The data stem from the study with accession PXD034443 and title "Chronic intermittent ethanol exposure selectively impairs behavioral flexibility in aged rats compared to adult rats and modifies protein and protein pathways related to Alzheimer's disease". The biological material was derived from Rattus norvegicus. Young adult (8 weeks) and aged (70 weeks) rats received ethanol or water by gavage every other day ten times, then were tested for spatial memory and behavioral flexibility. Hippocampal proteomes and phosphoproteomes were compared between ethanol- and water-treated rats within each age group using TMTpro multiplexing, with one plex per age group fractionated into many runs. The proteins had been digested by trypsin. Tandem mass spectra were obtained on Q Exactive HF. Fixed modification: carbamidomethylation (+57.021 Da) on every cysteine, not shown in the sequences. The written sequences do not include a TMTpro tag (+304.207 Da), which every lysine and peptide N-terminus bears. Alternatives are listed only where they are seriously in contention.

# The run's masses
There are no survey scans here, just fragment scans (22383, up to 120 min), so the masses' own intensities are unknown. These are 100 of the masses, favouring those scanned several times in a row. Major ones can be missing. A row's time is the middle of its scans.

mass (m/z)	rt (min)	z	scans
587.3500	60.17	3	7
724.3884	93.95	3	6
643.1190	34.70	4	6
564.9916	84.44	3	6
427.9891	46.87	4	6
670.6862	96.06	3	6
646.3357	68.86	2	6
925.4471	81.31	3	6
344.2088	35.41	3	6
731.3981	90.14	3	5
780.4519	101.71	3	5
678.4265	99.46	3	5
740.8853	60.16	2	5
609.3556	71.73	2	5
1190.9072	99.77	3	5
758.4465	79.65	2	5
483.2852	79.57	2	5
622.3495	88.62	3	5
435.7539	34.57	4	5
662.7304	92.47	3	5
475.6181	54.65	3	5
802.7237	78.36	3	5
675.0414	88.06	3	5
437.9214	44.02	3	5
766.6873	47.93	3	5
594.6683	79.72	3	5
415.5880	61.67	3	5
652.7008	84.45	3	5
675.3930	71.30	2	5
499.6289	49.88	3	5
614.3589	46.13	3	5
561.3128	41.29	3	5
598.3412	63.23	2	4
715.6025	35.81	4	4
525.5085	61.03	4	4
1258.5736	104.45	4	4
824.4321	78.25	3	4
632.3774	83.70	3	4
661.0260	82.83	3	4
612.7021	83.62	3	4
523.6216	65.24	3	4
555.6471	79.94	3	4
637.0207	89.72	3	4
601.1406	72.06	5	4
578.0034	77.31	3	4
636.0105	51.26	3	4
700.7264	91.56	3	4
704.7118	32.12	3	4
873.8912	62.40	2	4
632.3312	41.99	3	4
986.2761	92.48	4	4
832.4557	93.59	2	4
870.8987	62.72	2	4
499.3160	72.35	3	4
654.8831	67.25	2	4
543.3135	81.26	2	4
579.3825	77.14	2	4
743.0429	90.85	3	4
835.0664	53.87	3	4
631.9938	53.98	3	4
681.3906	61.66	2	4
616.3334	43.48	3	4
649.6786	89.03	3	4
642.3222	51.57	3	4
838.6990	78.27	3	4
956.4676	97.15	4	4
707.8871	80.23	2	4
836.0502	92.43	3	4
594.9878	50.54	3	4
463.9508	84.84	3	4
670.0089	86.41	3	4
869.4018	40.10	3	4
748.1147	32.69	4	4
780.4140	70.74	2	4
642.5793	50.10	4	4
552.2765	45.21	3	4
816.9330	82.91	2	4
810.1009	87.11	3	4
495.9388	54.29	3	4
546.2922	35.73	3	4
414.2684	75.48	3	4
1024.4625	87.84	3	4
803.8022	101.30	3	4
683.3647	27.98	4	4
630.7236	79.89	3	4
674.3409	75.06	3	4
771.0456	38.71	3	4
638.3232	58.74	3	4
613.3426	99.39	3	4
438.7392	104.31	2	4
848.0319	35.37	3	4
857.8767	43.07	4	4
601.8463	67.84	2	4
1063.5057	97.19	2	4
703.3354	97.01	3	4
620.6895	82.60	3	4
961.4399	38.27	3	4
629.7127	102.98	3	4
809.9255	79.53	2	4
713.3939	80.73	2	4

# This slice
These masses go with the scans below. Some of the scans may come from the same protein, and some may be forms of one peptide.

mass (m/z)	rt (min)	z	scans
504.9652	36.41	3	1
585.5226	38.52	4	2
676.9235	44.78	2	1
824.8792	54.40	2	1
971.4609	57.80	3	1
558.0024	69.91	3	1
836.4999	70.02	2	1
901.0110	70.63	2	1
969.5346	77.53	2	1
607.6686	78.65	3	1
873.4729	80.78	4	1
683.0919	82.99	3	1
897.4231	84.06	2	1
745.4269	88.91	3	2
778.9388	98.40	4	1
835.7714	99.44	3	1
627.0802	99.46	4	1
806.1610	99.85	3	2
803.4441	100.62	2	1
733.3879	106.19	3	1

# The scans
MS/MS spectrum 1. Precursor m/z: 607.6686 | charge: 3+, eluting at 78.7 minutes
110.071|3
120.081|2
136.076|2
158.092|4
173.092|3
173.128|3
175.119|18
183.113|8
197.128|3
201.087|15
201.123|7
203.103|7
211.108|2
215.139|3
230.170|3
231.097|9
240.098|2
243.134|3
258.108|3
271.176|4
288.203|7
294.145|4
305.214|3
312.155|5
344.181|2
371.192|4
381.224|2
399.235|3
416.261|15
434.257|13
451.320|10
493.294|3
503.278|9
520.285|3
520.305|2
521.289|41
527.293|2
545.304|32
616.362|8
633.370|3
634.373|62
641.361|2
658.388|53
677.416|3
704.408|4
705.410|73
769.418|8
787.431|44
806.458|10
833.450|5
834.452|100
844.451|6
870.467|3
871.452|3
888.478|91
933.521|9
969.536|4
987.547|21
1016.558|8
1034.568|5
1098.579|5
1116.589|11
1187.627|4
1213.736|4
Interpretation: ESIAEVTELEQIR - 0.99
Source protein: IQ motif and SEC7 domain-containing protein 3 (Iqsec3, Q76M68)
Fragment annotation:
110.071|3 (?)
120.081|2 (?)
136.076|2 (?)
158.092|4 (y1-NH3)
173.092|3 (internal-AE-CO)
173.128|3 (internal-SI-CO)
175.119|18 (y1)
183.113|8 (internal-SI-H2O)
197.128|3 (?)
201.087|15 (internal-AE)
201.123|7 (internal-SI)
203.103|7 (internal-TE-CO)
211.108|2 (?)
215.139|3 (internal-EL-CO)
230.170|3 (?)
231.097|9 (internal-TE)
240.098|2 (internal-EQ-H2O)
243.134|3 (internal-EL)
258.108|3 (internal-EQ)
271.176|4 (y2-NH3)
288.203|7 (y2)
294.145|4 (?)
305.214|3 (cleaved tag)
312.155|5 (?)
344.181|2 (internal-TEL)
371.192|4 (internal-LEQ)
381.224|2 (?)
399.235|3 (y3-NH3)
416.261|15 (y3)
434.257|13 (b1)
451.320|10 (?)
493.294|3 (a2)
503.278|9 (b2-H2O)
520.285|3 (?)
520.305|2 (?)
521.289|41 (b2)
527.293|2 (y4-H2O)
545.304|32 (y4)
616.362|8 (b3-H2O)
633.370|3 (?)
634.373|62 (b3)
641.361|2 (y5-NH3)
658.388|53 (y5)
677.416|3 (a4)
704.408|4 (?)
705.410|73 (b4)
769.418|8 (y6-H2O)
787.431|44 (y6)
806.458|10 (a5)
833.450|5 (?)
834.452|100 (b5)
844.451|6 (?)
870.467|3 (y7-H2O)
871.452|3 (y7-NH3)
888.478|91 (y7)
933.521|9 (b6)
969.536|4 (y8-H2O)
987.547|21 (y8)
1016.558|8 (b7-H2O)
1034.568|5 (b7)
1098.579|5 (y9-H2O)
1116.589|11 (y9)
1187.627|4 (y10)
1213.736|4 (?)

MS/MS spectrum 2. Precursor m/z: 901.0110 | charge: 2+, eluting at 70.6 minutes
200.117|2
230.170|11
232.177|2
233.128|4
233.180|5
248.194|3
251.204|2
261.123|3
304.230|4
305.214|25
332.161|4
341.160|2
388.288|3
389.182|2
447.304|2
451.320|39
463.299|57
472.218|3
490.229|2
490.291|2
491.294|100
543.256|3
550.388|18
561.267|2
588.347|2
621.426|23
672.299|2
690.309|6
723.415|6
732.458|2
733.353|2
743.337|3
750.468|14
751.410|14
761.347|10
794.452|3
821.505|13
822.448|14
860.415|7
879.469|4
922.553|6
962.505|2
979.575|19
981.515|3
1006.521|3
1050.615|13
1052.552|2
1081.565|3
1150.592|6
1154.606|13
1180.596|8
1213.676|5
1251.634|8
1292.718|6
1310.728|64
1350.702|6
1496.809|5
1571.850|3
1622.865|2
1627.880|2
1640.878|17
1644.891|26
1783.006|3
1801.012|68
Interpretation: WPYAGTAEAVK - 0.99
Source protein: ES1 protein homolog, mitochondrial (P56571)
Fragment annotation:
200.117|2 (?)
230.170|11 (?)
232.177|2 (?)
233.128|4 (internal-PY-CO)
233.180|5 (?)
248.194|3 (?)
251.204|2 (?)
261.123|3 (internal-PY)
304.230|4 (?)
305.214|25 (cleaved tag)
332.161|4 (internal-PYA)
341.160|2 (?)
388.288|3 (?)
389.182|2 (internal-PYAG)
447.304|2 (?)
451.320|39 (y1)
463.299|57 (a1)
472.218|3 (?)
490.229|2 (internal-PYAGT)
490.291|2 (y7++)
491.294|100 (b1)
543.256|3 (?)
550.388|18 (y2)
561.267|2 (internal-PYAGTA)
588.347|2 (b2)
621.426|23 (y3)
672.299|2 (?)
690.309|6 (?)
723.415|6 (a3)
732.458|2 (y4-H2O)
733.353|2 (?)
743.337|3 (?)
750.468|14 (y4)
751.410|14 (b3)
761.347|10 (?)
794.452|3 (a4)
821.505|13 (y5)
822.448|14 (b4)
860.415|7 (?)
879.469|4 (b5)
922.553|6 (y6)
962.505|2 (b6-H2O)
979.575|19 (y7)
981.515|3 (?)
1006.521|3 (?)
1050.615|13 (y8)
1052.552|2 (?)
1081.565|3 (?)
1150.592|6 (?)
1154.606|13 (?)
1180.596|8 (b8)
1213.676|5 (y9)
1251.634|8 (b9)
1292.718|6 (y10-H2O)
1310.728|64 (y10)
1350.702|6 (b10)
1496.809|5 (?)
1571.850|3 (?)
1622.865|2 (?)
1627.880|2 (?)
1640.878|17 (?)
1644.891|26 (?)
1783.006|3 (?)
1801.012|68 (precursor)

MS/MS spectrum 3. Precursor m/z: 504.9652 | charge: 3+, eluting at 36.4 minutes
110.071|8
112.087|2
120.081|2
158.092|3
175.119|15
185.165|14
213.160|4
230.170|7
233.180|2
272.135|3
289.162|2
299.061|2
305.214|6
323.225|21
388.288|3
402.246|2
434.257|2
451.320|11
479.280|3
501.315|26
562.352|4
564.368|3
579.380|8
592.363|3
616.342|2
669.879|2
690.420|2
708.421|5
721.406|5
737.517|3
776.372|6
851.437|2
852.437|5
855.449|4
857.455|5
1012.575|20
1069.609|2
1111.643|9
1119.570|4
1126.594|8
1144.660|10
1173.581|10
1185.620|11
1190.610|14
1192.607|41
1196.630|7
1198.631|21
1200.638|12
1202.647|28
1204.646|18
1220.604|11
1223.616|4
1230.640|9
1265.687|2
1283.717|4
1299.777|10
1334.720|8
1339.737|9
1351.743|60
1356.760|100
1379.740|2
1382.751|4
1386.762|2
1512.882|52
Interpretation: KCDVLNR - 0.90
Source protein: Isoamyl acetate-hydrolyzing esterase 1 homolog (Iah1, Q711G3)
Fragment annotation:
110.071|8 (?)
112.087|2 (imm R-NH3)
120.081|2 (?)
158.092|3 (y1-NH3)
175.119|15 (y1)
185.165|14 (?)
213.160|4 (?)
230.170|7 (?)
233.180|2 (?)
272.135|3 (y2-NH3)
289.162|2 (y2)
299.061|2 (?)
305.214|6 (cleaved tag)
323.225|21 (?)
388.288|3 (?)
402.246|2 (y3)
434.257|2 (?)
451.320|11 (?)
479.280|3 (?)
501.315|26 (y4)
562.352|4 (?)
564.368|3 (?)
579.380|8 (?)
592.363|3 (?)
616.342|2 (y5)
669.879|2 (?)
690.420|2 (?)
708.421|5 (?)
721.406|5 (?)
737.517|3 (b1)
776.372|6 (y6)
851.437|2 (?)
852.437|5 (?)
855.449|4 (?)
857.455|5 (?)
1012.575|20 (b3)
1069.609|2 (?)
1111.643|9 (b4)
1119.570|4 (?)
1126.594|8 (?)
1144.660|10 (?)
1173.581|10 (?)
1185.620|11 (?)
1190.610|14 (?)
1192.607|41 (?)
1196.630|7 (?)
1198.631|21 (?)
1200.638|12 (?)
1202.647|28 (?)
1204.646|18 (?)
1220.604|11 (?)
1223.616|4 (?)
1230.640|9 (?)
1265.687|2 (?)
1283.717|4 (?)
1299.777|10 (?)
1334.720|8 (?)
1339.737|9 (?)
1351.743|60 (?)
1356.760|100 (?)
1379.740|2 (?)
1382.751|4 (?)
1386.762|2 (?)
1512.882|52 (precursor)

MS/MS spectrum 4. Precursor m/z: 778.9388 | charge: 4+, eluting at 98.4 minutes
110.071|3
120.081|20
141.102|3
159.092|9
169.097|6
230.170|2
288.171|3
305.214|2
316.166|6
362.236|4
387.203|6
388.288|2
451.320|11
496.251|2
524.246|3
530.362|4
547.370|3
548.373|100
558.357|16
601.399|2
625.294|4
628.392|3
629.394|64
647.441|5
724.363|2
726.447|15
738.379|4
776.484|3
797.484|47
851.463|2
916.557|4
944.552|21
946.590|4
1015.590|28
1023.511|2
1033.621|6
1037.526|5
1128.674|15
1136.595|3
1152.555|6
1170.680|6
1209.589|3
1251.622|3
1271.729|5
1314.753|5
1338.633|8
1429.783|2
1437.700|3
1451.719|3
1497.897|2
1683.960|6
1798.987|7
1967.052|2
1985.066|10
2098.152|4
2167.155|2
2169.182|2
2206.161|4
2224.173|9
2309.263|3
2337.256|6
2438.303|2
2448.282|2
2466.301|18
Interpretation: GPVAPAFALWDGELLTHSGLEVPK - 0.99
Source protein: SPRY domain-containing protein 4 (Spryd4, Q4FZT8)
Fragment annotation:
110.071|3 (imm H)
120.081|20 (imm F)
141.102|3 (internal-AP-CO)
159.092|9 (imm W)
169.097|6 (internal-AP)
230.170|2 (?)
288.171|3 (?)
305.214|2 (cleaved tag)
316.166|6 (internal-PAF)
362.236|4 (b1)
387.203|6 (internal-APAF)
388.288|2 (?)
451.320|11 (y1)
496.251|2 (?)
524.246|3 (?)
530.362|4 (a3)
547.370|3 (?)
548.373|100 (y2)
558.357|16 (b3)
601.399|2 (a4)
625.294|4 (?)
628.392|3 (?)
629.394|64 (b4)
647.441|5 (y3)
724.363|2 (?)
726.447|15 (b5)
738.379|4 (?)
776.484|3 (y4)
797.484|47 (b6)
851.463|2 (?)
916.557|4 (a7)
944.552|21 (b7)
946.590|4 (y6)
1015.590|28 (b8)
1023.511|2 (?)
1033.621|6 (y7)
1037.526|5 (?)
1128.674|15 (b9)
1136.595|3 (?)
1152.555|6 (?)
1170.680|6 (y8)
1209.589|3 (?)
1251.622|3 (?)
1271.729|5 (y9)
1314.753|5 (b10)
1338.633|8 (?)
1429.783|2 (b11)
1437.700|3 (?)
1451.719|3 (?)
1497.897|2 (y11)
1683.960|6 (y13)
1798.987|7 (y14)
1967.052|2 (y15-H2O)
1985.066|10 (y15)
2098.152|4 (y16)
2167.155|2 (b18)
2169.182|2 (y17)
2206.161|4 (b19-H2O)
2224.173|9 (b19)
2309.263|3 (a20)
2337.256|6 (b20)
2438.303|2 (a21)
2448.282|2 (b21-H2O)
2466.301|18 (b21)

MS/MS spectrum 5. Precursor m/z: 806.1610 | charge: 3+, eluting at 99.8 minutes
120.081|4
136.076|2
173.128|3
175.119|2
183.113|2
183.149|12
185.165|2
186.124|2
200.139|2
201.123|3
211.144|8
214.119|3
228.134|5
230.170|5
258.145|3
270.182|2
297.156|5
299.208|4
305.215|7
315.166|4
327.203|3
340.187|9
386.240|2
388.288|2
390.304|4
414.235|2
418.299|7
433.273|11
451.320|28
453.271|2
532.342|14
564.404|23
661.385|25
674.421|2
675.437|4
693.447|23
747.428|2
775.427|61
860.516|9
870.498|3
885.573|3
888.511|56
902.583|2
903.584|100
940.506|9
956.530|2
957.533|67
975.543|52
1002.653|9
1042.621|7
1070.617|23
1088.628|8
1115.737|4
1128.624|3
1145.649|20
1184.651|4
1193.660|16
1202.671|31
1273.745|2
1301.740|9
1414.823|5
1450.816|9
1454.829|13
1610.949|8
Interpretation: QVENISIGGVLVPLELK - 0.99
Source protein: CB1 cannabinoid receptor-interacting protein 1 (Cnrip1, Q5M7A7)
Fragment annotation:
120.081|4 (?)
136.076|2 (?)
173.128|3 (internal-IS-CO)
175.119|2 (?)
183.113|2 (internal-IS-H2O)
183.149|12 (internal-PL-CO)
185.165|2 (?)
186.124|2 (?)
200.139|2 (internal-NI-CO)
201.123|3 (internal-IS)
211.144|8 (internal-PL)
214.119|3 (internal-GGV)
228.134|5 (internal-NI)
230.170|5 (?)
258.145|3 (internal-SIG)
270.182|2 (internal-GVL)
297.156|5 (internal-NIS-H2O)
299.208|4 (?)
305.215|7 (cleaved tag)
315.166|4 (internal-NIS)
327.203|3 (internal-IGGV)
340.187|9 (internal-PLE)
386.240|2 (?)
388.288|2 (?)
390.304|4 (?)
414.235|2 (?)
418.299|7 (?)
433.273|11 (b1)
451.320|28 (y1)
453.271|2 (internal-PLEL)
532.342|14 (b2)
564.404|23 (y2)
661.385|25 (b3)
674.421|2 (?)
675.437|4 (y3-H2O)
693.447|23 (y3)
747.428|2 (a4)
775.427|61 (b4)
860.516|9 (a5)
870.498|3 (b5-H2O)
885.573|3 (y5-H2O)
888.511|56 (b5)
902.583|2 (?)
903.584|100 (y5)
940.506|9 (?)
956.530|2 (?)
957.533|67 (b6-H2O)
975.543|52 (b6)
1002.653|9 (y6)
1042.621|7 (?)
1070.617|23 (b7-H2O)
1088.628|8 (b7)
1115.737|4 (y7)
1128.624|3 (b8-NH3)
1145.649|20 (b8)
1184.651|4 (b9-H2O)
1193.660|16 (?)
1202.671|31 (b9)
1273.745|2 (a10)
1301.740|9 (b10)
1414.823|5 (b11)
1450.816|9 (?)
1454.829|13 (?)
1610.949|8 (b13)

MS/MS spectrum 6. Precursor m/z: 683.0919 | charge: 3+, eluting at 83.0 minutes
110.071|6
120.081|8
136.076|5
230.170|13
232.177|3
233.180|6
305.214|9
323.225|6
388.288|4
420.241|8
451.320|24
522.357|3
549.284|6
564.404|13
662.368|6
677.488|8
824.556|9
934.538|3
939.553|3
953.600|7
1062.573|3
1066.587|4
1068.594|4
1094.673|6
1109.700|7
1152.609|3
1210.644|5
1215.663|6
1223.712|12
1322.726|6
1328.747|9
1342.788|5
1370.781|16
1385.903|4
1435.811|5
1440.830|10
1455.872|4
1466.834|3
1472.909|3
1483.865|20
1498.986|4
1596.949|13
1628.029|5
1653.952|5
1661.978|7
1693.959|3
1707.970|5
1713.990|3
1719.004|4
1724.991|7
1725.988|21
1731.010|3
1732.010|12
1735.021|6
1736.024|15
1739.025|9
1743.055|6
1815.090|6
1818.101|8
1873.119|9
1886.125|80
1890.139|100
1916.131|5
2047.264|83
Interpretation: DELKEFLLK - 0.99
Source protein: Dedicator of cyto-kinesis 3 (Dock3, F1M4N6)
Fragment annotation:
110.071|6 (?)
120.081|8 (imm F)
136.076|5 (?)
230.170|13 (?)
232.177|3 (?)
233.180|6 (?)
305.214|9 (cleaved tag)
323.225|6 (?)
388.288|4 (?)
420.241|8 (b1)
451.320|24 (y1)
522.357|3 (?)
549.284|6 (b2)
564.404|13 (y2)
662.368|6 (b3)
677.488|8 (y3)
824.556|9 (y4)
934.538|3 (?)
939.553|3 (?)
953.600|7 (y5)
1062.573|3 (?)
1066.587|4 (?)
1068.594|4 (?)
1094.673|6 (b4)
1109.700|7 (?)
1152.609|3 (?)
1210.644|5 (?)
1215.663|6 (?)
1223.712|12 (b5)
1322.726|6 (?)
1328.747|9 (?)
1342.788|5 (a6)
1370.781|16 (b6)
1385.903|4 (y6)
1435.811|5 (?)
1440.830|10 (?)
1455.872|4 (a7)
1466.834|3 (b7-NH3)
1472.909|3 (?)
1483.865|20 (b7)
1498.986|4 (y7)
1596.949|13 (b8)
1628.029|5 (y8)
1653.952|5 (?)
1661.978|7 (?)
1693.959|3 (?)
1707.970|5 (?)
1713.990|3 (?)
1719.004|4 (?)
1724.991|7 (?)
1725.988|21 (?)
1731.010|3 (?)
1732.010|12 (?)
1735.021|6 (?)
1736.024|15 (?)
1739.025|9 (?)
1743.055|6 (?)
1815.090|6 (?)
1818.101|8 (?)
1873.119|9 (?)
1886.125|80 (?)
1890.139|100 (?)
1916.131|5 (?)
2047.264|83 (precursor)

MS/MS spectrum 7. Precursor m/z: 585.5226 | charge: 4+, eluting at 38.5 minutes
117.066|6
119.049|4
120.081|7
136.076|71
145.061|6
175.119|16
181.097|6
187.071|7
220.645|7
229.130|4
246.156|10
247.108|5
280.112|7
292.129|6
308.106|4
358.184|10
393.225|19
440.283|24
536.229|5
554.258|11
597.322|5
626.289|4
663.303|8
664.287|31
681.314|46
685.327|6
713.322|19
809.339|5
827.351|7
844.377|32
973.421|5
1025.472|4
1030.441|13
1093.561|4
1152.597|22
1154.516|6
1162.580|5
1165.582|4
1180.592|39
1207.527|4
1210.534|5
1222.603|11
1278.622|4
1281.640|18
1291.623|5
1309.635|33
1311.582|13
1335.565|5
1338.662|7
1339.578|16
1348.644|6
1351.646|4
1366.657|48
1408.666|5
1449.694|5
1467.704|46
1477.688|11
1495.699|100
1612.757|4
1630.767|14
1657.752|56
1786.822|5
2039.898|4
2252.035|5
Interpretation: SGGRPEEYEGEYQCFAR - 0.99
Source protein: Neurofascin (Nfasc, P97685)
Fragment annotation:
117.066|6 (?)
119.049|4 (?)
120.081|7 (imm F)
136.076|71 (imm Y)
145.061|6 (?)
175.119|16 (y1)
181.097|6 (?)
187.071|7 (internal-EG)
220.645|7 (?)
229.130|4 (y2-NH3)
246.156|10 (y2)
247.108|5 (?)
280.112|7 (internal-CF-CO)
292.129|6 (internal-YQ)
308.106|4 (internal-CF)
358.184|10 (?)
393.225|19 (y3)
440.283|24 (?)
536.229|5 (y4-NH3)
554.258|11 (?)
597.322|5 (?)
626.289|4 (?)
663.303|8 (?)
664.287|31 (y5-NH3)
681.314|46 (y5)
685.327|6 (?)
713.322|19 (?)
809.339|5 (?)
827.351|7 (y6-NH3)
844.377|32 (y6)
973.421|5 (y7)
1025.472|4 (?)
1030.441|13 (y8)
1093.561|4 (?)
1152.597|22 (a8)
1154.516|6 (?)
1162.580|5 (b8-H2O)
1165.582|4 (?)
1180.592|39 (b8)
1207.527|4 (?)
1210.534|5 (?)
1222.603|11 (?)
1278.622|4 (?)
1281.640|18 (a9)
1291.623|5 (b9-H2O)
1309.635|33 (b9)
1311.582|13 (?)
1335.565|5 (?)
1338.662|7 (a10)
1339.578|16 (?)
1348.644|6 (b10-H2O)
1351.646|4 (?)
1366.657|48 (b10)
1408.666|5 (?)
1449.694|5 (?)
1467.704|46 (a11)
1477.688|11 (b11-H2O)
1495.699|100 (b11)
1612.757|4 (?)
1630.767|14 (?)
1657.752|56 (?)
1786.822|5 (b13)
2039.898|4 (?)
2252.035|5 (?)

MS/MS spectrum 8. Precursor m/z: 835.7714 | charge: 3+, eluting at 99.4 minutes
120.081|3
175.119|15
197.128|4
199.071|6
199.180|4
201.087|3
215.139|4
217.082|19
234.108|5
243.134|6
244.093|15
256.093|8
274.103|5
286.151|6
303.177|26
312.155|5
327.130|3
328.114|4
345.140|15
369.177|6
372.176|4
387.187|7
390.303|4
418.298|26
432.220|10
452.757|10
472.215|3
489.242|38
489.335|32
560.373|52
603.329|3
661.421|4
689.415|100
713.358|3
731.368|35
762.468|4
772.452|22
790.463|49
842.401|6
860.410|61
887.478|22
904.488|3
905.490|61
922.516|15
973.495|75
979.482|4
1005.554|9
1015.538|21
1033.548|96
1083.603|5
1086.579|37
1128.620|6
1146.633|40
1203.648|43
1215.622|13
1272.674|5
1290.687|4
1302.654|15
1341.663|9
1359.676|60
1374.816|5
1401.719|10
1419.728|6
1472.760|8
Interpretation: IAAETDQIGSEIIEELGEQR - 0.99
Source protein: Vesicle transport through interaction with t-SNAREs homolog 1B (Vti1b, P58200)
Fragment annotation:
120.081|3 (?)
175.119|15 (y1)
197.128|4 (?)
199.071|6 (internal-TD-H2O)
199.180|4 (?)
201.087|3 (internal-AE)
215.139|4 (internal-EI-CO)
217.082|19 (internal-TD)
234.108|5 (?)
243.134|6 (internal-EI)
244.093|15 (internal-DQ)
256.093|8 (internal-GSE-H2O)
274.103|5 (internal-GSE)
286.151|6 (y2-NH3)
303.177|26 (y2)
312.155|5 (?)
327.130|3 (internal-TDQ-H2O)
328.114|4 (?)
345.140|15 (internal-TDQ)
369.177|6 (?)
372.176|4 (internal-IEE)
387.187|7 (internal-IGSE)
390.303|4 (a1)
418.298|26 (b1)
432.220|10 (y3)
452.757|10 (?)
472.215|3 (y4-NH3)
489.242|38 (y4)
489.335|32 (b2)
560.373|52 (b3)
603.329|3 (?)
661.421|4 (a4)
689.415|100 (b4)
713.358|3 (y6-H2O)
731.368|35 (y6)
762.468|4 (a5)
772.452|22 (b5-H2O)
790.463|49 (b5)
842.401|6 (y7-H2O)
860.410|61 (y7)
887.478|22 (b6-H2O)
904.488|3 (?)
905.490|61 (b6)
922.516|15 (?)
973.495|75 (y8)
979.482|4 (?)
1005.554|9 (a7)
1015.538|21 (b7-H2O)
1033.548|96 (b7)
1083.603|5 (?)
1086.579|37 (y9)
1128.620|6 (b8-H2O)
1146.633|40 (b8)
1203.648|43 (b9)
1215.622|13 (y10)
1272.674|5 (b10-H2O)
1290.687|4 (b10)
1302.654|15 (y11)
1341.663|9 (y12-H2O)
1359.676|60 (y12)
1374.816|5 (?)
1401.719|10 (b11-H2O)
1419.728|6 (b11)
1472.760|8 (y13)

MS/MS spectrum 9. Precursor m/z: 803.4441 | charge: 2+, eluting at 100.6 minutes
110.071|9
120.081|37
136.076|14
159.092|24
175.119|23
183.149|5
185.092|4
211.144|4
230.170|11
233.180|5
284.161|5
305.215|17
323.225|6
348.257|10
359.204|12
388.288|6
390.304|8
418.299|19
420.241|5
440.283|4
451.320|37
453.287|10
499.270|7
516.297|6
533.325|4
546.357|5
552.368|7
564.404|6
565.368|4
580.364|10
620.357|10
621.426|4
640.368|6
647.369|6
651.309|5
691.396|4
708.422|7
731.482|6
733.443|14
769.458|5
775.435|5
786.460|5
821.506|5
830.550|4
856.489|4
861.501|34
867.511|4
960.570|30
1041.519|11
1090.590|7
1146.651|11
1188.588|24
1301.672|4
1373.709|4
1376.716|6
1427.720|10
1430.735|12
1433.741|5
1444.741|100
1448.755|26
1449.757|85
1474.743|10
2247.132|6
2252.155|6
Interpretation: LFGFSFSPLMR - 0.99
Source protein: Dedicator of cyto-kinesis 3 (Dock3, F1M4N6)
Fragment annotation:
110.071|9 (?)
120.081|37 (imm F)
136.076|14 (?)
159.092|24 (?)
175.119|23 (y1)
183.149|5 (?)
185.092|4 (?)
211.144|4 (?)
230.170|11 (?)
233.180|5 (?)
284.161|5 (?)
305.215|17 (cleaved tag)
323.225|6 (?)
348.257|10 (?)
359.204|12 (?)
388.288|6 (?)
390.304|8 (a1)
418.299|19 (b1)
420.241|5 (?)
440.283|4 (?)
451.320|37 (?)
453.287|10 (?)
499.270|7 (y4-NH3)
516.297|6 (y4)
533.325|4 (?)
546.357|5 (?)
552.368|7 (?)
564.404|6 (?)
565.368|4 (b2)
580.364|10 (?)
620.357|10 (?)
621.426|4 (?)
640.368|6 (?)
647.369|6 (?)
651.309|5 (?)
691.396|4 (?)
708.422|7 (?)
731.482|6 (?)
733.443|14 (?)
769.458|5 (b4)
775.435|5 (?)
786.460|5 (?)
821.506|5 (?)
830.550|4 (?)
856.489|4 (b5)
861.501|34 (?)
867.511|4 (?)
960.570|30 (?)
1041.519|11 (y9)
1090.590|7 (b7)
1146.651|11 (?)
1188.588|24 (y10)
1301.672|4 (?)
1373.709|4 (?)
1376.716|6 (?)
1427.720|10 (?)
1430.735|12 (?)
1433.741|5 (?)
1444.741|100 (?)
1448.755|26 (?)
1449.757|85 (?)
1474.743|10 (?)
2247.132|6 (?)
2252.155|6 (?)

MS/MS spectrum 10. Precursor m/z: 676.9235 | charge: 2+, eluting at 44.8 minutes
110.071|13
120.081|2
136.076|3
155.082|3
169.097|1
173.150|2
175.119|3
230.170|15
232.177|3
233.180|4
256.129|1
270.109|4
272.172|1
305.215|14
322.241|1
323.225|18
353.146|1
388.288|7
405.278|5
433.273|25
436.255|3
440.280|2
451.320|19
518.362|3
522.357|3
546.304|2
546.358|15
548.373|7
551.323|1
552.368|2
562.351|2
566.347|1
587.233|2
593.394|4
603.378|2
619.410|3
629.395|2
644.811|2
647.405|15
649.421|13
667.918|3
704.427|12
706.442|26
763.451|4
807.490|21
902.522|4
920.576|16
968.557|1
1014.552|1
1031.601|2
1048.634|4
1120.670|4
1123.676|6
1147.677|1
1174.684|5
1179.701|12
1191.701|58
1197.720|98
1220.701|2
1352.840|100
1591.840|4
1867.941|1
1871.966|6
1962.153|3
Interpretation: QLTGPTK - 0.99
Source protein: Multiple C2 and transmembrane domain-containing protein 1 (Mctp1, D4ABL6)
Fragment annotation:
110.071|13 (?)
120.081|2 (?)
136.076|3 (?)
155.082|3 (?)
169.097|1 (?)
173.150|2 (?)
175.119|3 (?)
230.170|15 (?)
232.177|3 (?)
233.180|4 (?)
256.129|1 (internal-TGP)
270.109|4 (?)
272.172|1 (?)
305.215|14 (cleaved tag)
322.241|1 (?)
323.225|18 (?)
353.146|1 (?)
388.288|7 (?)
405.278|5 (a1)
433.273|25 (b1)
436.255|3 (?)
440.280|2 (?)
451.320|19 (y1)
518.362|3 (a2)
522.357|3 (?)
546.304|2 (?)
546.358|15 (b2)
548.373|7 (?)
551.323|1 (?)
552.368|2 (y2)
562.351|2 (?)
566.347|1 (?)
587.233|2 (?)
593.394|4 (?)
603.378|2 (?)
619.410|3 (a3)
629.395|2 (b3-H2O)
644.811|2 (?)
647.405|15 (b3)
649.421|13 (y3)
667.918|3 (precursor-H2O++)
704.427|12 (b4)
706.442|26 (y4)
763.451|4 (?)
807.490|21 (y5)
902.522|4 (b6)
920.576|16 (y6)
968.557|1 (?)
1014.552|1 (?)
1031.601|2 (?)
1048.634|4 (?)
1120.670|4 (?)
1123.676|6 (?)
1147.677|1 (?)
1174.684|5 (?)
1179.701|12 (?)
1191.701|58 (?)
1197.720|98 (?)
1220.701|2 (?)
1352.840|100 (precursor)
1591.840|4 (?)
1867.941|1 (?)
1871.966|6 (?)
1962.153|3 (?)

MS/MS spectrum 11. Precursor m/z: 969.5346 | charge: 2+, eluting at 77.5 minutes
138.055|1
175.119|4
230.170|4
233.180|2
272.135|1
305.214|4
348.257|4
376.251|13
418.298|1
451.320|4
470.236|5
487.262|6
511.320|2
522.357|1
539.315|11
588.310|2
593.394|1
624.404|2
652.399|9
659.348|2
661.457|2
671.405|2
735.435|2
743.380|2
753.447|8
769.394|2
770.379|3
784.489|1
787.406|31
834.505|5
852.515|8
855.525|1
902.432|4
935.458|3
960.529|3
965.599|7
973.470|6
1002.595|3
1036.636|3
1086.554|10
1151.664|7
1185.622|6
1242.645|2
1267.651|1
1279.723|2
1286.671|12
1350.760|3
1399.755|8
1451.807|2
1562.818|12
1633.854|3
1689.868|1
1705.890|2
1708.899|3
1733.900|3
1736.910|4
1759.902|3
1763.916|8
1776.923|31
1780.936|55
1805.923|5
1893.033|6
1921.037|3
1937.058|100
Interpretation: AYLTVLADQATPTNR - 0.99
Source protein: Neurofascin (Nfasc, P97685)
Fragment annotation:
138.055|1 (?)
175.119|4 (y1)
230.170|4 (?)
233.180|2 (?)
272.135|1 (y2-NH3)
305.214|4 (cleaved tag)
348.257|4 (a1)
376.251|13 (b1)
418.298|1 (?)
451.320|4 (?)
470.236|5 (y4-NH3)
487.262|6 (y4)
511.320|2 (a2)
522.357|1 (?)
539.315|11 (b2)
588.310|2 (y5)
593.394|1 (?)
624.404|2 (a3)
652.399|9 (b3)
659.348|2 (y6)
661.457|2 (?)
671.405|2 (?)
735.435|2 (b4-H2O)
743.380|2 (?)
753.447|8 (b4)
769.394|2 (y7-H2O)
770.379|3 (y7-NH3)
784.489|1 (?)
787.406|31 (y7)
834.505|5 (b5-H2O)
852.515|8 (b5)
855.525|1 (?)
902.432|4 (y8)
935.458|3 (?)
960.529|3 (precursor-H2O++)
965.599|7 (b6)
973.470|6 (y9)
1002.595|3 (?)
1036.636|3 (b7)
1086.554|10 (y10)
1151.664|7 (b8)
1185.622|6 (y11)
1242.645|2 (?)
1267.651|1 (?)
1279.723|2 (b9)
1286.671|12 (y12)
1350.760|3 (b10)
1399.755|8 (y13)
1451.807|2 (b11)
1562.818|12 (y14)
1633.854|3 (?)
1689.868|1 (?)
1705.890|2 (?)
1708.899|3 (?)
1733.900|3 (?)
1736.910|4 (?)
1759.902|3 (?)
1763.916|8 (?)
1776.923|31 (?)
1780.936|55 (?)
1805.923|5 (?)
1893.033|6 (?)
1921.037|3 (?)
1937.058|100 (?)

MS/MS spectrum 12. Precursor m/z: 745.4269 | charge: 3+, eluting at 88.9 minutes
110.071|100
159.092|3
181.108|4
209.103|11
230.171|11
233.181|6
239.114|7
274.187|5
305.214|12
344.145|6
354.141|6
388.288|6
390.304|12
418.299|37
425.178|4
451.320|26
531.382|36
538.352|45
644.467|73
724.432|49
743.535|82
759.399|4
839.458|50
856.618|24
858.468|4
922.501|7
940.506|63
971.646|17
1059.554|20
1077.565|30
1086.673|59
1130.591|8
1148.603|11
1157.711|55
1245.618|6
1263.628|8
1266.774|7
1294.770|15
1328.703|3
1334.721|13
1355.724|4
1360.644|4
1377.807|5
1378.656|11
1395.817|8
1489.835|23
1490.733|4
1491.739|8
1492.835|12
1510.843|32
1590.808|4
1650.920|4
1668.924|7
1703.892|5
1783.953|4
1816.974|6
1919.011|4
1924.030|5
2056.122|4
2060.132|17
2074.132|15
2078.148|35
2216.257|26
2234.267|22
Interpretation: ILLVIDDAHTDWSK - 0.99
Source protein: Synapsin-3 (Syn3, O70441)
Fragment annotation:
110.071|100 (imm H)
159.092|3 (imm W)
181.108|4 (internal-AH-CO)
209.103|11 (internal-AH)
230.171|11 (?)
233.181|6 (?)
239.114|7 (internal-HT)
274.187|5 (?)
305.214|12 (cleaved tag)
344.145|6 (internal-IDD)
354.141|6 (internal-HTD)
388.288|6 (?)
390.304|12 (a1)
418.299|37 (b1)
425.178|4 (internal-DAHT)
451.320|26 (y1)
531.382|36 (b2)
538.352|45 (y2)
644.467|73 (b3)
724.432|49 (y3)
743.535|82 (b4)
759.399|4 (?)
839.458|50 (y4)
856.618|24 (b5)
858.468|4 (?)
922.501|7 (y5-H2O)
940.506|63 (y5)
971.646|17 (b6)
1059.554|20 (y6-H2O)
1077.565|30 (y6)
1086.673|59 (b7)
1130.591|8 (y7-H2O)
1148.603|11 (y7)
1157.711|55 (b8)
1245.618|6 (y8-H2O)
1263.628|8 (y8)
1266.774|7 (a9)
1294.770|15 (b9)
1328.703|3 (?)
1334.721|13 (?)
1355.724|4 (?)
1360.644|4 (y9-H2O)
1377.807|5 (b10-H2O)
1378.656|11 (y9)
1395.817|8 (b10)
1489.835|23 (?)
1490.733|4 (?)
1491.739|8 (y10)
1492.835|12 (b11-H2O)
1510.843|32 (b11)
1590.808|4 (y11)
1650.920|4 (?)
1668.924|7 (?)
1703.892|5 (y12)
1783.953|4 (b13)
1816.974|6 (y13)
1919.011|4 (?)
1924.030|5 (?)
2056.122|4 (?)
2060.132|17 (?)
2074.132|15 (?)
2078.148|35 (?)
2216.257|26 (?)
2234.267|22 (precursor)

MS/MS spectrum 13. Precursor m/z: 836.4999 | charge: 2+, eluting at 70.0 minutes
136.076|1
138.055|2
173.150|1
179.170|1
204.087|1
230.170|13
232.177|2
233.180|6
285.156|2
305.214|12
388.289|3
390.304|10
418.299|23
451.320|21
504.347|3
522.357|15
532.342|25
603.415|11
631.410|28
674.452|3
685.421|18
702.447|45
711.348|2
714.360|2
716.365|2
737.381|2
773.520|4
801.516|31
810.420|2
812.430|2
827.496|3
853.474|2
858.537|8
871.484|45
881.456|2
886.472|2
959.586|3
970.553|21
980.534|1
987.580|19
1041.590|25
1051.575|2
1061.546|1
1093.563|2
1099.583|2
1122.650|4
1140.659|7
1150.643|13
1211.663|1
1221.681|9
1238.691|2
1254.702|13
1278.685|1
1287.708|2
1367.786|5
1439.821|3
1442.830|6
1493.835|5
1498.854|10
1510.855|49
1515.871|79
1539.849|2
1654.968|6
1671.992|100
Interpretation: LNVAVGEYAK - 0.99
Source protein: Isoamyl acetate-hydrolyzing esterase 1 homolog (Iah1, Q711G3)
Fragment annotation:
136.076|1 (imm Y)
138.055|2 (?)
173.150|1 (?)
179.170|1 (?)
204.087|1 (?)
230.170|13 (?)
232.177|2 (?)
233.180|6 (?)
285.156|2 (internal-NVA)
305.214|12 (cleaved tag)
388.289|3 (?)
390.304|10 (a1)
418.299|23 (b1)
451.320|21 (y1)
504.347|3 (a2)
522.357|15 (y2)
532.342|25 (b2)
603.415|11 (a3)
631.410|28 (b3)
674.452|3 (a4)
685.421|18 (y3)
702.447|45 (b4)
711.348|2 (?)
714.360|2 (?)
716.365|2 (?)
737.381|2 (?)
773.520|4 (a5)
801.516|31 (b5)
810.420|2 (?)
812.430|2 (?)
827.496|3 (precursor-H2O++)
853.474|2 (y5-H2O)
858.537|8 (b6)
871.484|45 (y5)
881.456|2 (?)
886.472|2 (?)
959.586|3 (a7)
970.553|21 (y6)
980.534|1 (?)
987.580|19 (b7)
1041.590|25 (y7)
1051.575|2 (?)
1061.546|1 (?)
1093.563|2 (?)
1099.583|2 (?)
1122.650|4 (y8-H2O)
1140.659|7 (y8)
1150.643|13 (b8)
1211.663|1 (?)
1221.681|9 (b9)
1238.691|2 (?)
1254.702|13 (y9)
1278.685|1 (?)
1287.708|2 (?)
1367.786|5 (?)
1439.821|3 (?)
1442.830|6 (?)
1493.835|5 (?)
1498.854|10 (?)
1510.855|49 (?)
1515.871|79 (?)
1539.849|2 (?)
1654.968|6 (?)
1671.992|100 (precursor)

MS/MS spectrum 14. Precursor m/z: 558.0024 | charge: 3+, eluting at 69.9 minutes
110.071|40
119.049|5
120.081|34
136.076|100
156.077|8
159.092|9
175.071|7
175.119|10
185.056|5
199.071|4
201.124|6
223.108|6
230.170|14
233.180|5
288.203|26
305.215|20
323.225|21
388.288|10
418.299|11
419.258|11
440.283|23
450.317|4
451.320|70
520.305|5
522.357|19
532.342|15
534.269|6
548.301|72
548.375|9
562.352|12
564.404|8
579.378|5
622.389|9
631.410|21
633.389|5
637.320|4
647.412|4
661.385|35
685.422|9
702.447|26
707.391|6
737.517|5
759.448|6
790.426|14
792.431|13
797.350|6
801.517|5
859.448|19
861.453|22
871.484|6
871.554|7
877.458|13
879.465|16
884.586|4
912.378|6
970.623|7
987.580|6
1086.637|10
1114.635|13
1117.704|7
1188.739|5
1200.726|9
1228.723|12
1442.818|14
Same neutral mass as scan 13, in a different charge state and at about the same time. The peaks in common include scan 13's b3, b4, b5, b7, y1, y2, y3 and y5.
Interpretation: LNVAVGEYAK - 0.99
Source protein: Isoamyl acetate-hydrolyzing esterase 1 homolog (Iah1, Q711G3)
Fragment annotation:
110.071|40 (?)
119.049|5 (?)
120.081|34 (?)
136.076|100 (imm Y)
156.077|8 (?)
159.092|9 (?)
175.071|7 (?)
175.119|10 (?)
185.056|5 (?)
199.071|4 (?)
201.124|6 (?)
223.108|6 (?)
230.170|14 (?)
233.180|5 (?)
288.203|26 (?)
305.215|20 (cleaved tag)
323.225|21 (?)
388.288|10 (?)
418.299|11 (b1)
419.258|11 (?)
440.283|23 (?)
450.317|4 (?)
451.320|70 (y1)
520.305|5 (?)
522.357|19 (y2)
532.342|15 (b2)
534.269|6 (?)
548.301|72 (?)
548.375|9 (?)
562.352|12 (?)
564.404|8 (?)
579.378|5 (?)
622.389|9 (?)
631.410|21 (b3)
633.389|5 (?)
637.320|4 (?)
647.412|4 (?)
661.385|35 (?)
685.422|9 (y3)
702.447|26 (b4)
707.391|6 (?)
737.517|5 (?)
759.448|6 (?)
790.426|14 (?)
792.431|13 (?)
797.350|6 (?)
801.517|5 (b5)
859.448|19 (?)
861.453|22 (?)
871.484|6 (y5)
871.554|7 (?)
877.458|13 (?)
879.465|16 (?)
884.586|4 (?)
912.378|6 (?)
970.623|7 (?)
987.580|6 (b7)
1086.637|10 (?)
1114.635|13 (?)
1117.704|7 (?)
1188.739|5 (?)
1200.726|9 (?)
1228.723|12 (?)
1442.818|14 (?)

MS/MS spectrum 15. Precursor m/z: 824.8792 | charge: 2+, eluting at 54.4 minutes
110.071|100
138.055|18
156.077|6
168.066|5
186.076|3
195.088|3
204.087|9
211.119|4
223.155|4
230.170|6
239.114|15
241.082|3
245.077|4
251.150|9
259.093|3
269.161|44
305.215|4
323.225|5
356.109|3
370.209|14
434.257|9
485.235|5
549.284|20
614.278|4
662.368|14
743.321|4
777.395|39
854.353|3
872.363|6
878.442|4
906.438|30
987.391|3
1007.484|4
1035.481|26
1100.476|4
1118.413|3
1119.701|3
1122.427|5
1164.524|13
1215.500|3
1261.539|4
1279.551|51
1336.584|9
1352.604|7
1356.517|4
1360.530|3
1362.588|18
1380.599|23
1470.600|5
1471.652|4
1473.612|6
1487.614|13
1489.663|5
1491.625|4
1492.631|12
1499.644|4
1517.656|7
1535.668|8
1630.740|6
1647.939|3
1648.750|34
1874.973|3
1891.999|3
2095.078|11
Interpretation: EDLDEEEDTHL - 0.99
Source protein: Podocalyxin (Podxl, Q9WTQ2)
Fragment annotation:
110.071|100 (imm H)
138.055|18 (?)
156.077|6 (?)
168.066|5 (?)
186.076|3 (?)
195.088|3 (?)
204.087|9 (?)
211.119|4 (internal-TH-CO)
223.155|4 (?)
230.170|6 (?)
239.114|15 (internal-TH)
241.082|3 (internal-EE-H2O)
245.077|4 (internal-DE)
251.150|9 (y2-H2O)
259.093|3 (internal-EE)
269.161|44 (y2)
305.215|4 (cleaved tag)
323.225|5 (?)
356.109|3 (?)
370.209|14 (y3)
434.257|9 (b1)
485.235|5 (y4)
549.284|20 (b2)
614.278|4 (y5)
662.368|14 (b3)
743.321|4 (y6)
777.395|39 (b4)
854.353|3 (y7-H2O)
872.363|6 (y7)
878.442|4 (a5)
906.438|30 (b5)
987.391|3 (y8)
1007.484|4 (a6)
1035.481|26 (b6)
1100.476|4 (y9)
1118.413|3 (?)
1119.701|3 (?)
1122.427|5 (?)
1164.524|13 (b7)
1215.500|3 (y10)
1261.539|4 (b8-H2O)
1279.551|51 (b8)
1336.584|9 (?)
1352.604|7 (a9)
1356.517|4 (?)
1360.530|3 (?)
1362.588|18 (b9-H2O)
1380.599|23 (b9)
1470.600|5 (?)
1471.652|4 (?)
1473.612|6 (?)
1487.614|13 (?)
1489.663|5 (a10)
1491.625|4 (?)
1492.631|12 (?)
1499.644|4 (b10-H2O)
1517.656|7 (b10)
1535.668|8 (?)
1630.740|6 (?)
1647.939|3 (?)
1648.750|34 (precursor)
1874.973|3 (?)
1891.999|3 (?)
2095.078|11 (?)

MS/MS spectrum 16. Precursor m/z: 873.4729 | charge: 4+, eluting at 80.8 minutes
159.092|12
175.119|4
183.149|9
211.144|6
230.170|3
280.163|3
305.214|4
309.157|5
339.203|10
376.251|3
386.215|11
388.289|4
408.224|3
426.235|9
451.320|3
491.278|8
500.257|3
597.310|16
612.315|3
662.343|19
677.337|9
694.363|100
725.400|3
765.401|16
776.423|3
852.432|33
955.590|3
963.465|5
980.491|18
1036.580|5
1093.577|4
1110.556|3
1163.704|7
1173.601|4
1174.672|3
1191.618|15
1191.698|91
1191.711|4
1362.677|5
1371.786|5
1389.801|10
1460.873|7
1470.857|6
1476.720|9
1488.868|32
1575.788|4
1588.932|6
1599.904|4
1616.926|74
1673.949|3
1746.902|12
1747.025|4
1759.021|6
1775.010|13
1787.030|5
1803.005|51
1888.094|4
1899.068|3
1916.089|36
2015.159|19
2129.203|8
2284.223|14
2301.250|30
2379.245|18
Interpretation: AN[Deamidated]GNPKPTVQWLVNGDPLQSAPPNPNR - 0.98
Source protein: Neurofascin (Nfasc, P97685)
Fragment annotation:
159.092|12 (imm W)
175.119|4 (y1)
183.149|9 (internal-PL-CO)
211.144|6 (internal-PL)
230.170|3 (?)
280.163|3 (?)
305.214|4 (cleaved tag)
309.157|5 (internal-PPN)
339.203|10 (internal-PLQ)
376.251|3 (b1)
386.215|11 (y3)
388.289|4 (?)
408.224|3 (?)
426.235|9 (internal-PTVQ)
451.320|3 (?)
491.278|8 (b2)
500.257|3 (y4)
597.310|16 (y5)
612.315|3 (internal-PTVQW)
662.343|19 (b4)
677.337|9 (y6-NH3)
694.363|100 (y6)
725.400|3 (internal-PTVQWL)
765.401|16 (y7)
776.423|3 (?)
852.432|33 (y8)
955.590|3 (internal-PKPTVQ)
963.465|5 (y9-NH3)
980.491|18 (y9)
1036.580|5 (?)
1093.577|4 (y10)
1110.556|3 (?)
1163.704|7 (a6)
1173.601|4 (y11-NH3)
1174.672|3 (b6-NH3)
1191.618|15 (?)
1191.698|91 (b6)
1191.711|4 (?)
1362.677|5 (y13)
1371.786|5 (b8-H2O)
1389.801|10 (b8)
1460.873|7 (a9)
1470.857|6 (b9-H2O)
1476.720|9 (y14)
1488.868|32 (b9)
1575.788|4 (y15)
1588.932|6 (a10)
1599.904|4 (b10-NH3)
1616.926|74 (b10)
1673.949|3 (?)
1746.902|12 (?)
1747.025|4 (?)
1759.021|6 (?)
1775.010|13 (a11)
1787.030|5 (?)
1803.005|51 (b11)
1888.094|4 (a12)
1899.068|3 (b12-NH3)
1916.089|36 (b12)
2015.159|19 (b13)
2129.203|8 (b14)
2284.223|14 (b16-NH3)
2301.250|30 (b16)
2379.245|18 (?)

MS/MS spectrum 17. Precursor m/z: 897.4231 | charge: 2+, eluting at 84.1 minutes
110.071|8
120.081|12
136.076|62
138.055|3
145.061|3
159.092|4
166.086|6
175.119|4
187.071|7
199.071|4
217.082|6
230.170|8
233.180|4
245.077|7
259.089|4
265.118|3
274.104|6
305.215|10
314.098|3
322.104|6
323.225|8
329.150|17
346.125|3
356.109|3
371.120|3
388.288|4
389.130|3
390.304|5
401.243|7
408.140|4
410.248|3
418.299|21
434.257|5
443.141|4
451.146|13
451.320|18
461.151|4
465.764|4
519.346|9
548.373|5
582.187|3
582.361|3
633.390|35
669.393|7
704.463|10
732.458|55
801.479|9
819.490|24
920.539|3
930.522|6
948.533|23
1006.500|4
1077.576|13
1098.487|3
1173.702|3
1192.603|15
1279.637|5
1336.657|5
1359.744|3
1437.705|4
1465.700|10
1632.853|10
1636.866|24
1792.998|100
Interpretation: ITNVSEEDSGEYF - 0.99
Source protein: Neurofascin (Nfasc, P97685)
Fragment annotation:
110.071|8 (?)
120.081|12 (imm F)
136.076|62 (imm Y)
138.055|3 (?)
145.061|3 (internal-SG)
159.092|4 (?)
166.086|6 (y1)
175.119|4 (?)
187.071|7 (internal-GE)
199.071|4 (internal-SE-H2O)
217.082|6 (internal-SE)
230.170|8 (?)
233.180|4 (?)
245.077|7 (internal-ED)
259.089|4 (?)
265.118|3 (?)
274.104|6 (internal-SGE)
305.215|10 (cleaved tag)
314.098|3 (?)
322.104|6 (?)
323.225|8 (?)
329.150|17 (y2)
346.125|3 (internal-SEE)
356.109|3 (?)
371.120|3 (?)
388.288|4 (?)
389.130|3 (internal-EDSG)
390.304|5 (a1)
401.243|7 (?)
408.140|4 (?)
410.248|3 (?)
418.299|21 (b1)
434.257|5 (?)
443.141|4 (?)
451.146|13 (?)
451.320|18 (?)
461.151|4 (internal-SEED)
465.764|4 (?)
519.346|9 (b2)
548.373|5 (?)
582.187|3 (?)
582.361|3 (?)
633.390|35 (b3)
669.393|7 (?)
704.463|10 (a4)
732.458|55 (b4)
801.479|9 (b5-H2O)
819.490|24 (b5)
920.539|3 (a6)
930.522|6 (b6-H2O)
948.533|23 (b6)
1006.500|4 (?)
1077.576|13 (b7)
1098.487|3 (?)
1173.702|3 (?)
1192.603|15 (b8)
1279.637|5 (b9)
1336.657|5 (b10)
1359.744|3 (?)
1437.705|4 (a11)
1465.700|10 (b11)
1632.853|10 (?)
1636.866|24 (?)
1792.998|100 (?)

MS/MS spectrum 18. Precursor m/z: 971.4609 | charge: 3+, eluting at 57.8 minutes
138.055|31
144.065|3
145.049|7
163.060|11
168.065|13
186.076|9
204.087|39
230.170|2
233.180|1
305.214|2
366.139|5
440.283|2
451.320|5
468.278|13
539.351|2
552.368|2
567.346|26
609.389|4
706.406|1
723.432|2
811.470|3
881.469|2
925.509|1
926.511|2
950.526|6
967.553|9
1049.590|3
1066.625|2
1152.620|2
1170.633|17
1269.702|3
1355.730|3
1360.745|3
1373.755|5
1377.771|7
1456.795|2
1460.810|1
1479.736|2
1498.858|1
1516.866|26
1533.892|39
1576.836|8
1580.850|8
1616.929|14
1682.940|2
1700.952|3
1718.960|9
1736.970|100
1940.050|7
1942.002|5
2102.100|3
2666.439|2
Interpretation: YVPFN[Glycan:HexNAc2Hex6]GTK - 0.90
Source protein: Neurofascin (Nfasc, P97685)
Fragment annotation:
138.055|31 (ox HexNAc fragment)
144.065|3 (ox HexNAc fragment)
145.049|7 (?)
163.060|11 (?)
168.065|13 (ox HexNAc-2H2O)
186.076|9 (ox HexNAc-H2O)
204.087|39 (ox HexNAc)
230.170|2 (?)
233.180|1 (?)
305.214|2 (cleaved tag)
366.139|5 (ox HexHexNAc)
440.283|2 (a1)
451.320|5 (y1)
468.278|13 (b1)
539.351|2 (a2)
552.368|2 (y2)
567.346|26 (b2)
609.389|4 (y3)
706.406|1 (y4-NH3)
723.432|2 (y4)
811.470|3 (b4)
881.469|2 (?)
925.509|1 (b5)
926.511|2 (?)
950.526|6 (y6-NH3)
967.553|9 (y6)
1049.590|3 (y7-NH3)
1066.625|2 (y7)
1152.620|2 (?)
1170.633|17 (?)
1269.702|3 (?)
1355.730|3 (?)
1360.745|3 (?)
1373.755|5 (?)
1377.771|7 (?)
1456.795|2 (?)
1460.810|1 (?)
1479.736|2 (?)
1498.858|1 (?)
1516.866|26 (?)
1533.892|39 (Y0)
1576.836|8 (?)
1580.850|8 (?)
1616.929|14 (?)
1682.940|2 (?)
1700.952|3 (?)
1718.960|9 (?)
1736.970|100 (Y1)
1940.050|7 (Y2)
1942.002|5 (?)
2102.100|3 (Y3)
2666.439|2 (?)

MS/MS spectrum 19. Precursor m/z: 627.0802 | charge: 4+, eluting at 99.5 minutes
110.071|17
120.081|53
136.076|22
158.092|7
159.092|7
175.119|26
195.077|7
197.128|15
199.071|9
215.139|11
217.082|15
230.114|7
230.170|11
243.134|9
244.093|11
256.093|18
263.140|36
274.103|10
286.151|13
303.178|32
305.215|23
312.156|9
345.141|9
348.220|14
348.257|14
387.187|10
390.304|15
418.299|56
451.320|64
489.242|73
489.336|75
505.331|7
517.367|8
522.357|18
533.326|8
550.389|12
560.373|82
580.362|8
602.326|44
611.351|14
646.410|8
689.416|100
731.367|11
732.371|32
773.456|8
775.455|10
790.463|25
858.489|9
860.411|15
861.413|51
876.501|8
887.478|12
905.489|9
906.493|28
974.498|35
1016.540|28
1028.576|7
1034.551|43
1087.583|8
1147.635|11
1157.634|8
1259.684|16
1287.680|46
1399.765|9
Same neutral mass as scan 8, at another charge and at about the same time. Recurring here: that scan's b4, b5, b6, y1, y2, y4, y6 and y7.
Interpretation: IAAETDQIGSEIIEELGEQR - 0.99
Source protein: Vesicle transport through interaction with t-SNAREs homolog 1B (Vti1b, P58200)
Fragment annotation:
110.071|17 (?)
120.081|53 (?)
136.076|22 (?)
158.092|7 (y1-NH3)
159.092|7 (?)
175.119|26 (y1)
195.077|7 (?)
197.128|15 (?)
199.071|9 (internal-TD-H2O)
215.139|11 (internal-EI-CO)
217.082|15 (internal-TD)
230.114|7 (?)
230.170|11 (?)
243.134|9 (internal-EI)
244.093|11 (internal-DQ)
256.093|18 (internal-GSE-H2O)
263.140|36 (?)
274.103|10 (internal-GSE)
286.151|13 (y2-NH3)
303.178|32 (y2)
305.215|23 (cleaved tag)
312.156|9 (?)
345.141|9 (internal-TDQ)
348.220|14 (?)
348.257|14 (?)
387.187|10 (internal-IGSE)
390.304|15 (a1)
418.299|56 (b1)
451.320|64 (?)
489.242|73 (y4)
489.336|75 (b2)
505.331|7 (?)
517.367|8 (?)
522.357|18 (?)
533.326|8 (?)
550.389|12 (?)
560.373|82 (b3)
580.362|8 (?)
602.326|44 (y5)
611.351|14 (?)
646.410|8 (?)
689.416|100 (b4)
731.367|11 (y6)
732.371|32 (?)
773.456|8 (?)
775.455|10 (?)
790.463|25 (b5)
858.489|9 (?)
860.411|15 (y7)
861.413|51 (?)
876.501|8 (?)
887.478|12 (b6-H2O)
905.489|9 (b6)
906.493|28 (?)
974.498|35 (?)
1016.540|28 (?)
1028.576|7 (?)
1034.551|43 (?)
1087.583|8 (?)
1147.635|11 (?)
1157.634|8 (?)
1259.684|16 (?)
1287.680|46 (?)
1399.765|9 (?)

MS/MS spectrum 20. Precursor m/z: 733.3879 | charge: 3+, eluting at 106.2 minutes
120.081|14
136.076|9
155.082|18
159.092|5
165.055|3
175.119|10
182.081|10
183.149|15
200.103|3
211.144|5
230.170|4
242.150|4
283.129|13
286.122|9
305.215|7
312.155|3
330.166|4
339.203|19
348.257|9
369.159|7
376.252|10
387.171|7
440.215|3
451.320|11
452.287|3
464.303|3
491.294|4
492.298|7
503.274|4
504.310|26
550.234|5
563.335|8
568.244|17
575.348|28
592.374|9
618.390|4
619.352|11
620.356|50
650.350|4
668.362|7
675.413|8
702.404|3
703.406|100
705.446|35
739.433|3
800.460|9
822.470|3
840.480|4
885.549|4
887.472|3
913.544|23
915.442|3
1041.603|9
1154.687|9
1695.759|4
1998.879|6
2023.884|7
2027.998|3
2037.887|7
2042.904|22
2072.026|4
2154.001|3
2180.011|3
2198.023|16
Interpretation: AQAQPIQLTDLFPGMTY - 0.99
Source protein: Neurofascin (Nfasc, P97685)
Fragment annotation:
120.081|14 (imm F)
136.076|9 (imm Y)
155.082|18 (internal-PG)
159.092|5 (?)
165.055|3 (?)
175.119|10 (?)
182.081|10 (y1)
183.149|15 (internal-PI-CO)
200.103|3 (internal-QA)
211.144|5 (internal-PI)
230.170|4 (?)
242.150|4 (internal-IQ)
283.129|13 (y2)
286.122|9 (internal-PGM)
305.215|7 (cleaved tag)
312.155|3 (internal-LTD-H2O)
330.166|4 (internal-LTD)
339.203|19 (internal-QPI)
348.257|9 (a1)
369.159|7 (?)
376.252|10 (b1)
387.171|7 (internal-PGMT)
440.215|3 (?)
451.320|11 (?)
452.287|3 (internal-PIQL)
464.303|3 (?)
491.294|4 (?)
492.298|7 (?)
503.274|4 (?)
504.310|26 (b2)
550.234|5 (y5-H2O)
563.335|8 (?)
568.244|17 (y5)
575.348|28 (b3)
592.374|9 (?)
618.390|4 (?)
619.352|11 (?)
620.356|50 (?)
650.350|4 (?)
668.362|7 (internal-PIQLTD)
675.413|8 (a4)
702.404|3 (?)
703.406|100 (b4)
705.446|35 (?)
739.433|3 (?)
800.460|9 (b5)
822.470|3 (?)
840.480|4 (?)
885.549|4 (a6)
887.472|3 (?)
913.544|23 (b6)
915.442|3 (?)
1041.603|9 (b7)
1154.687|9 (b8)
1695.759|4 (?)
1998.879|6 (?)
2023.884|7 (?)
2027.998|3 (?)
2037.887|7 (?)
2042.904|22 (?)
2072.026|4 (?)
2154.001|3 (?)
2180.011|3 (?)
2198.023|16 (?)

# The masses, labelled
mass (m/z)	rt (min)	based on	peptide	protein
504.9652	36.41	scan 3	KCDVLNR	Iah1
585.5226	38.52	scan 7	SGGRPEEYEGEYQCFAR	Nfasc
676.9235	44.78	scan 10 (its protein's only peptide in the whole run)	QLTGPTK	Mctp1 (rests on one peptide)
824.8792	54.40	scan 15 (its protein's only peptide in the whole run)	EDLDEEEDTHL	Podxl (rests on one peptide)
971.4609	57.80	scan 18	YVPFN[Glycan:HexNAc2Hex6]GTK	Nfasc
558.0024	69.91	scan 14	LNVAVGEYAK	Iah1
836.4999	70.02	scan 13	LNVAVGEYAK	Iah1
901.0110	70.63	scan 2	WPYAGTAEAVK	ES1 protein homolog, mitochondrial (P56571)
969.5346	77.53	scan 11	AYLTVLADQATPTNR	Nfasc
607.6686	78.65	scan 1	ESIAEVTELEQIR	Iqsec3
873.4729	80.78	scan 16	AN[Deamidated]GNPKPTVQWLVNGDPLQSAPPNPNR	Nfasc
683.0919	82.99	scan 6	DELKEFLLK	Dock3
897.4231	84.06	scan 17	ITNVSEEDSGEYF	Nfasc
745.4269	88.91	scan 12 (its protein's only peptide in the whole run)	ILLVIDDAHTDWSK	Syn3 (rests on one peptide)
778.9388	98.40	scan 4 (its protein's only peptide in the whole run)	GPVAPAFALWDGELLTHSGLEVPK	Spryd4 (rests on one peptide)
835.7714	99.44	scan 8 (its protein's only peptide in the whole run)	IAAETDQIGSEIIEELGEQR	Vti1b (rests on one peptide)
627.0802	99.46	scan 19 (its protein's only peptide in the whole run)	IAAETDQIGSEIIEELGEQR	Vti1b (rests on one peptide)
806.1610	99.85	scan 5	QVENISIGGVLVPLELK	Cnrip1
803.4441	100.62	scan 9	LFGFSFSPLMR	Dock3
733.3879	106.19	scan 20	AQAQPIQLTDLFPGMTY	Nfasc

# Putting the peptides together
- Scans 3, 13 and 14: 2 peptides of Isoamyl acetate-hydrolyzing esterase 1 homolog (Iah1, Q711G3). These scans cover residues 46-52 and 155-164 of its 249 residues.
- Scans 6 and 9: 2 peptides of Dedicator of cyto-kinesis 3 (Dock3, F1M4N6). These scans cover residues 522-532 and 971-979 of its 2071 residues.
- Scans 7, 11, 16, 17, 18 and 20: 6 peptides of Neurofascin (Nfasc, P97685). These scans cover residues 105-121, 303-315, 360-386, 605-619, 862-869 and 1057-1073 of its 1240 residues.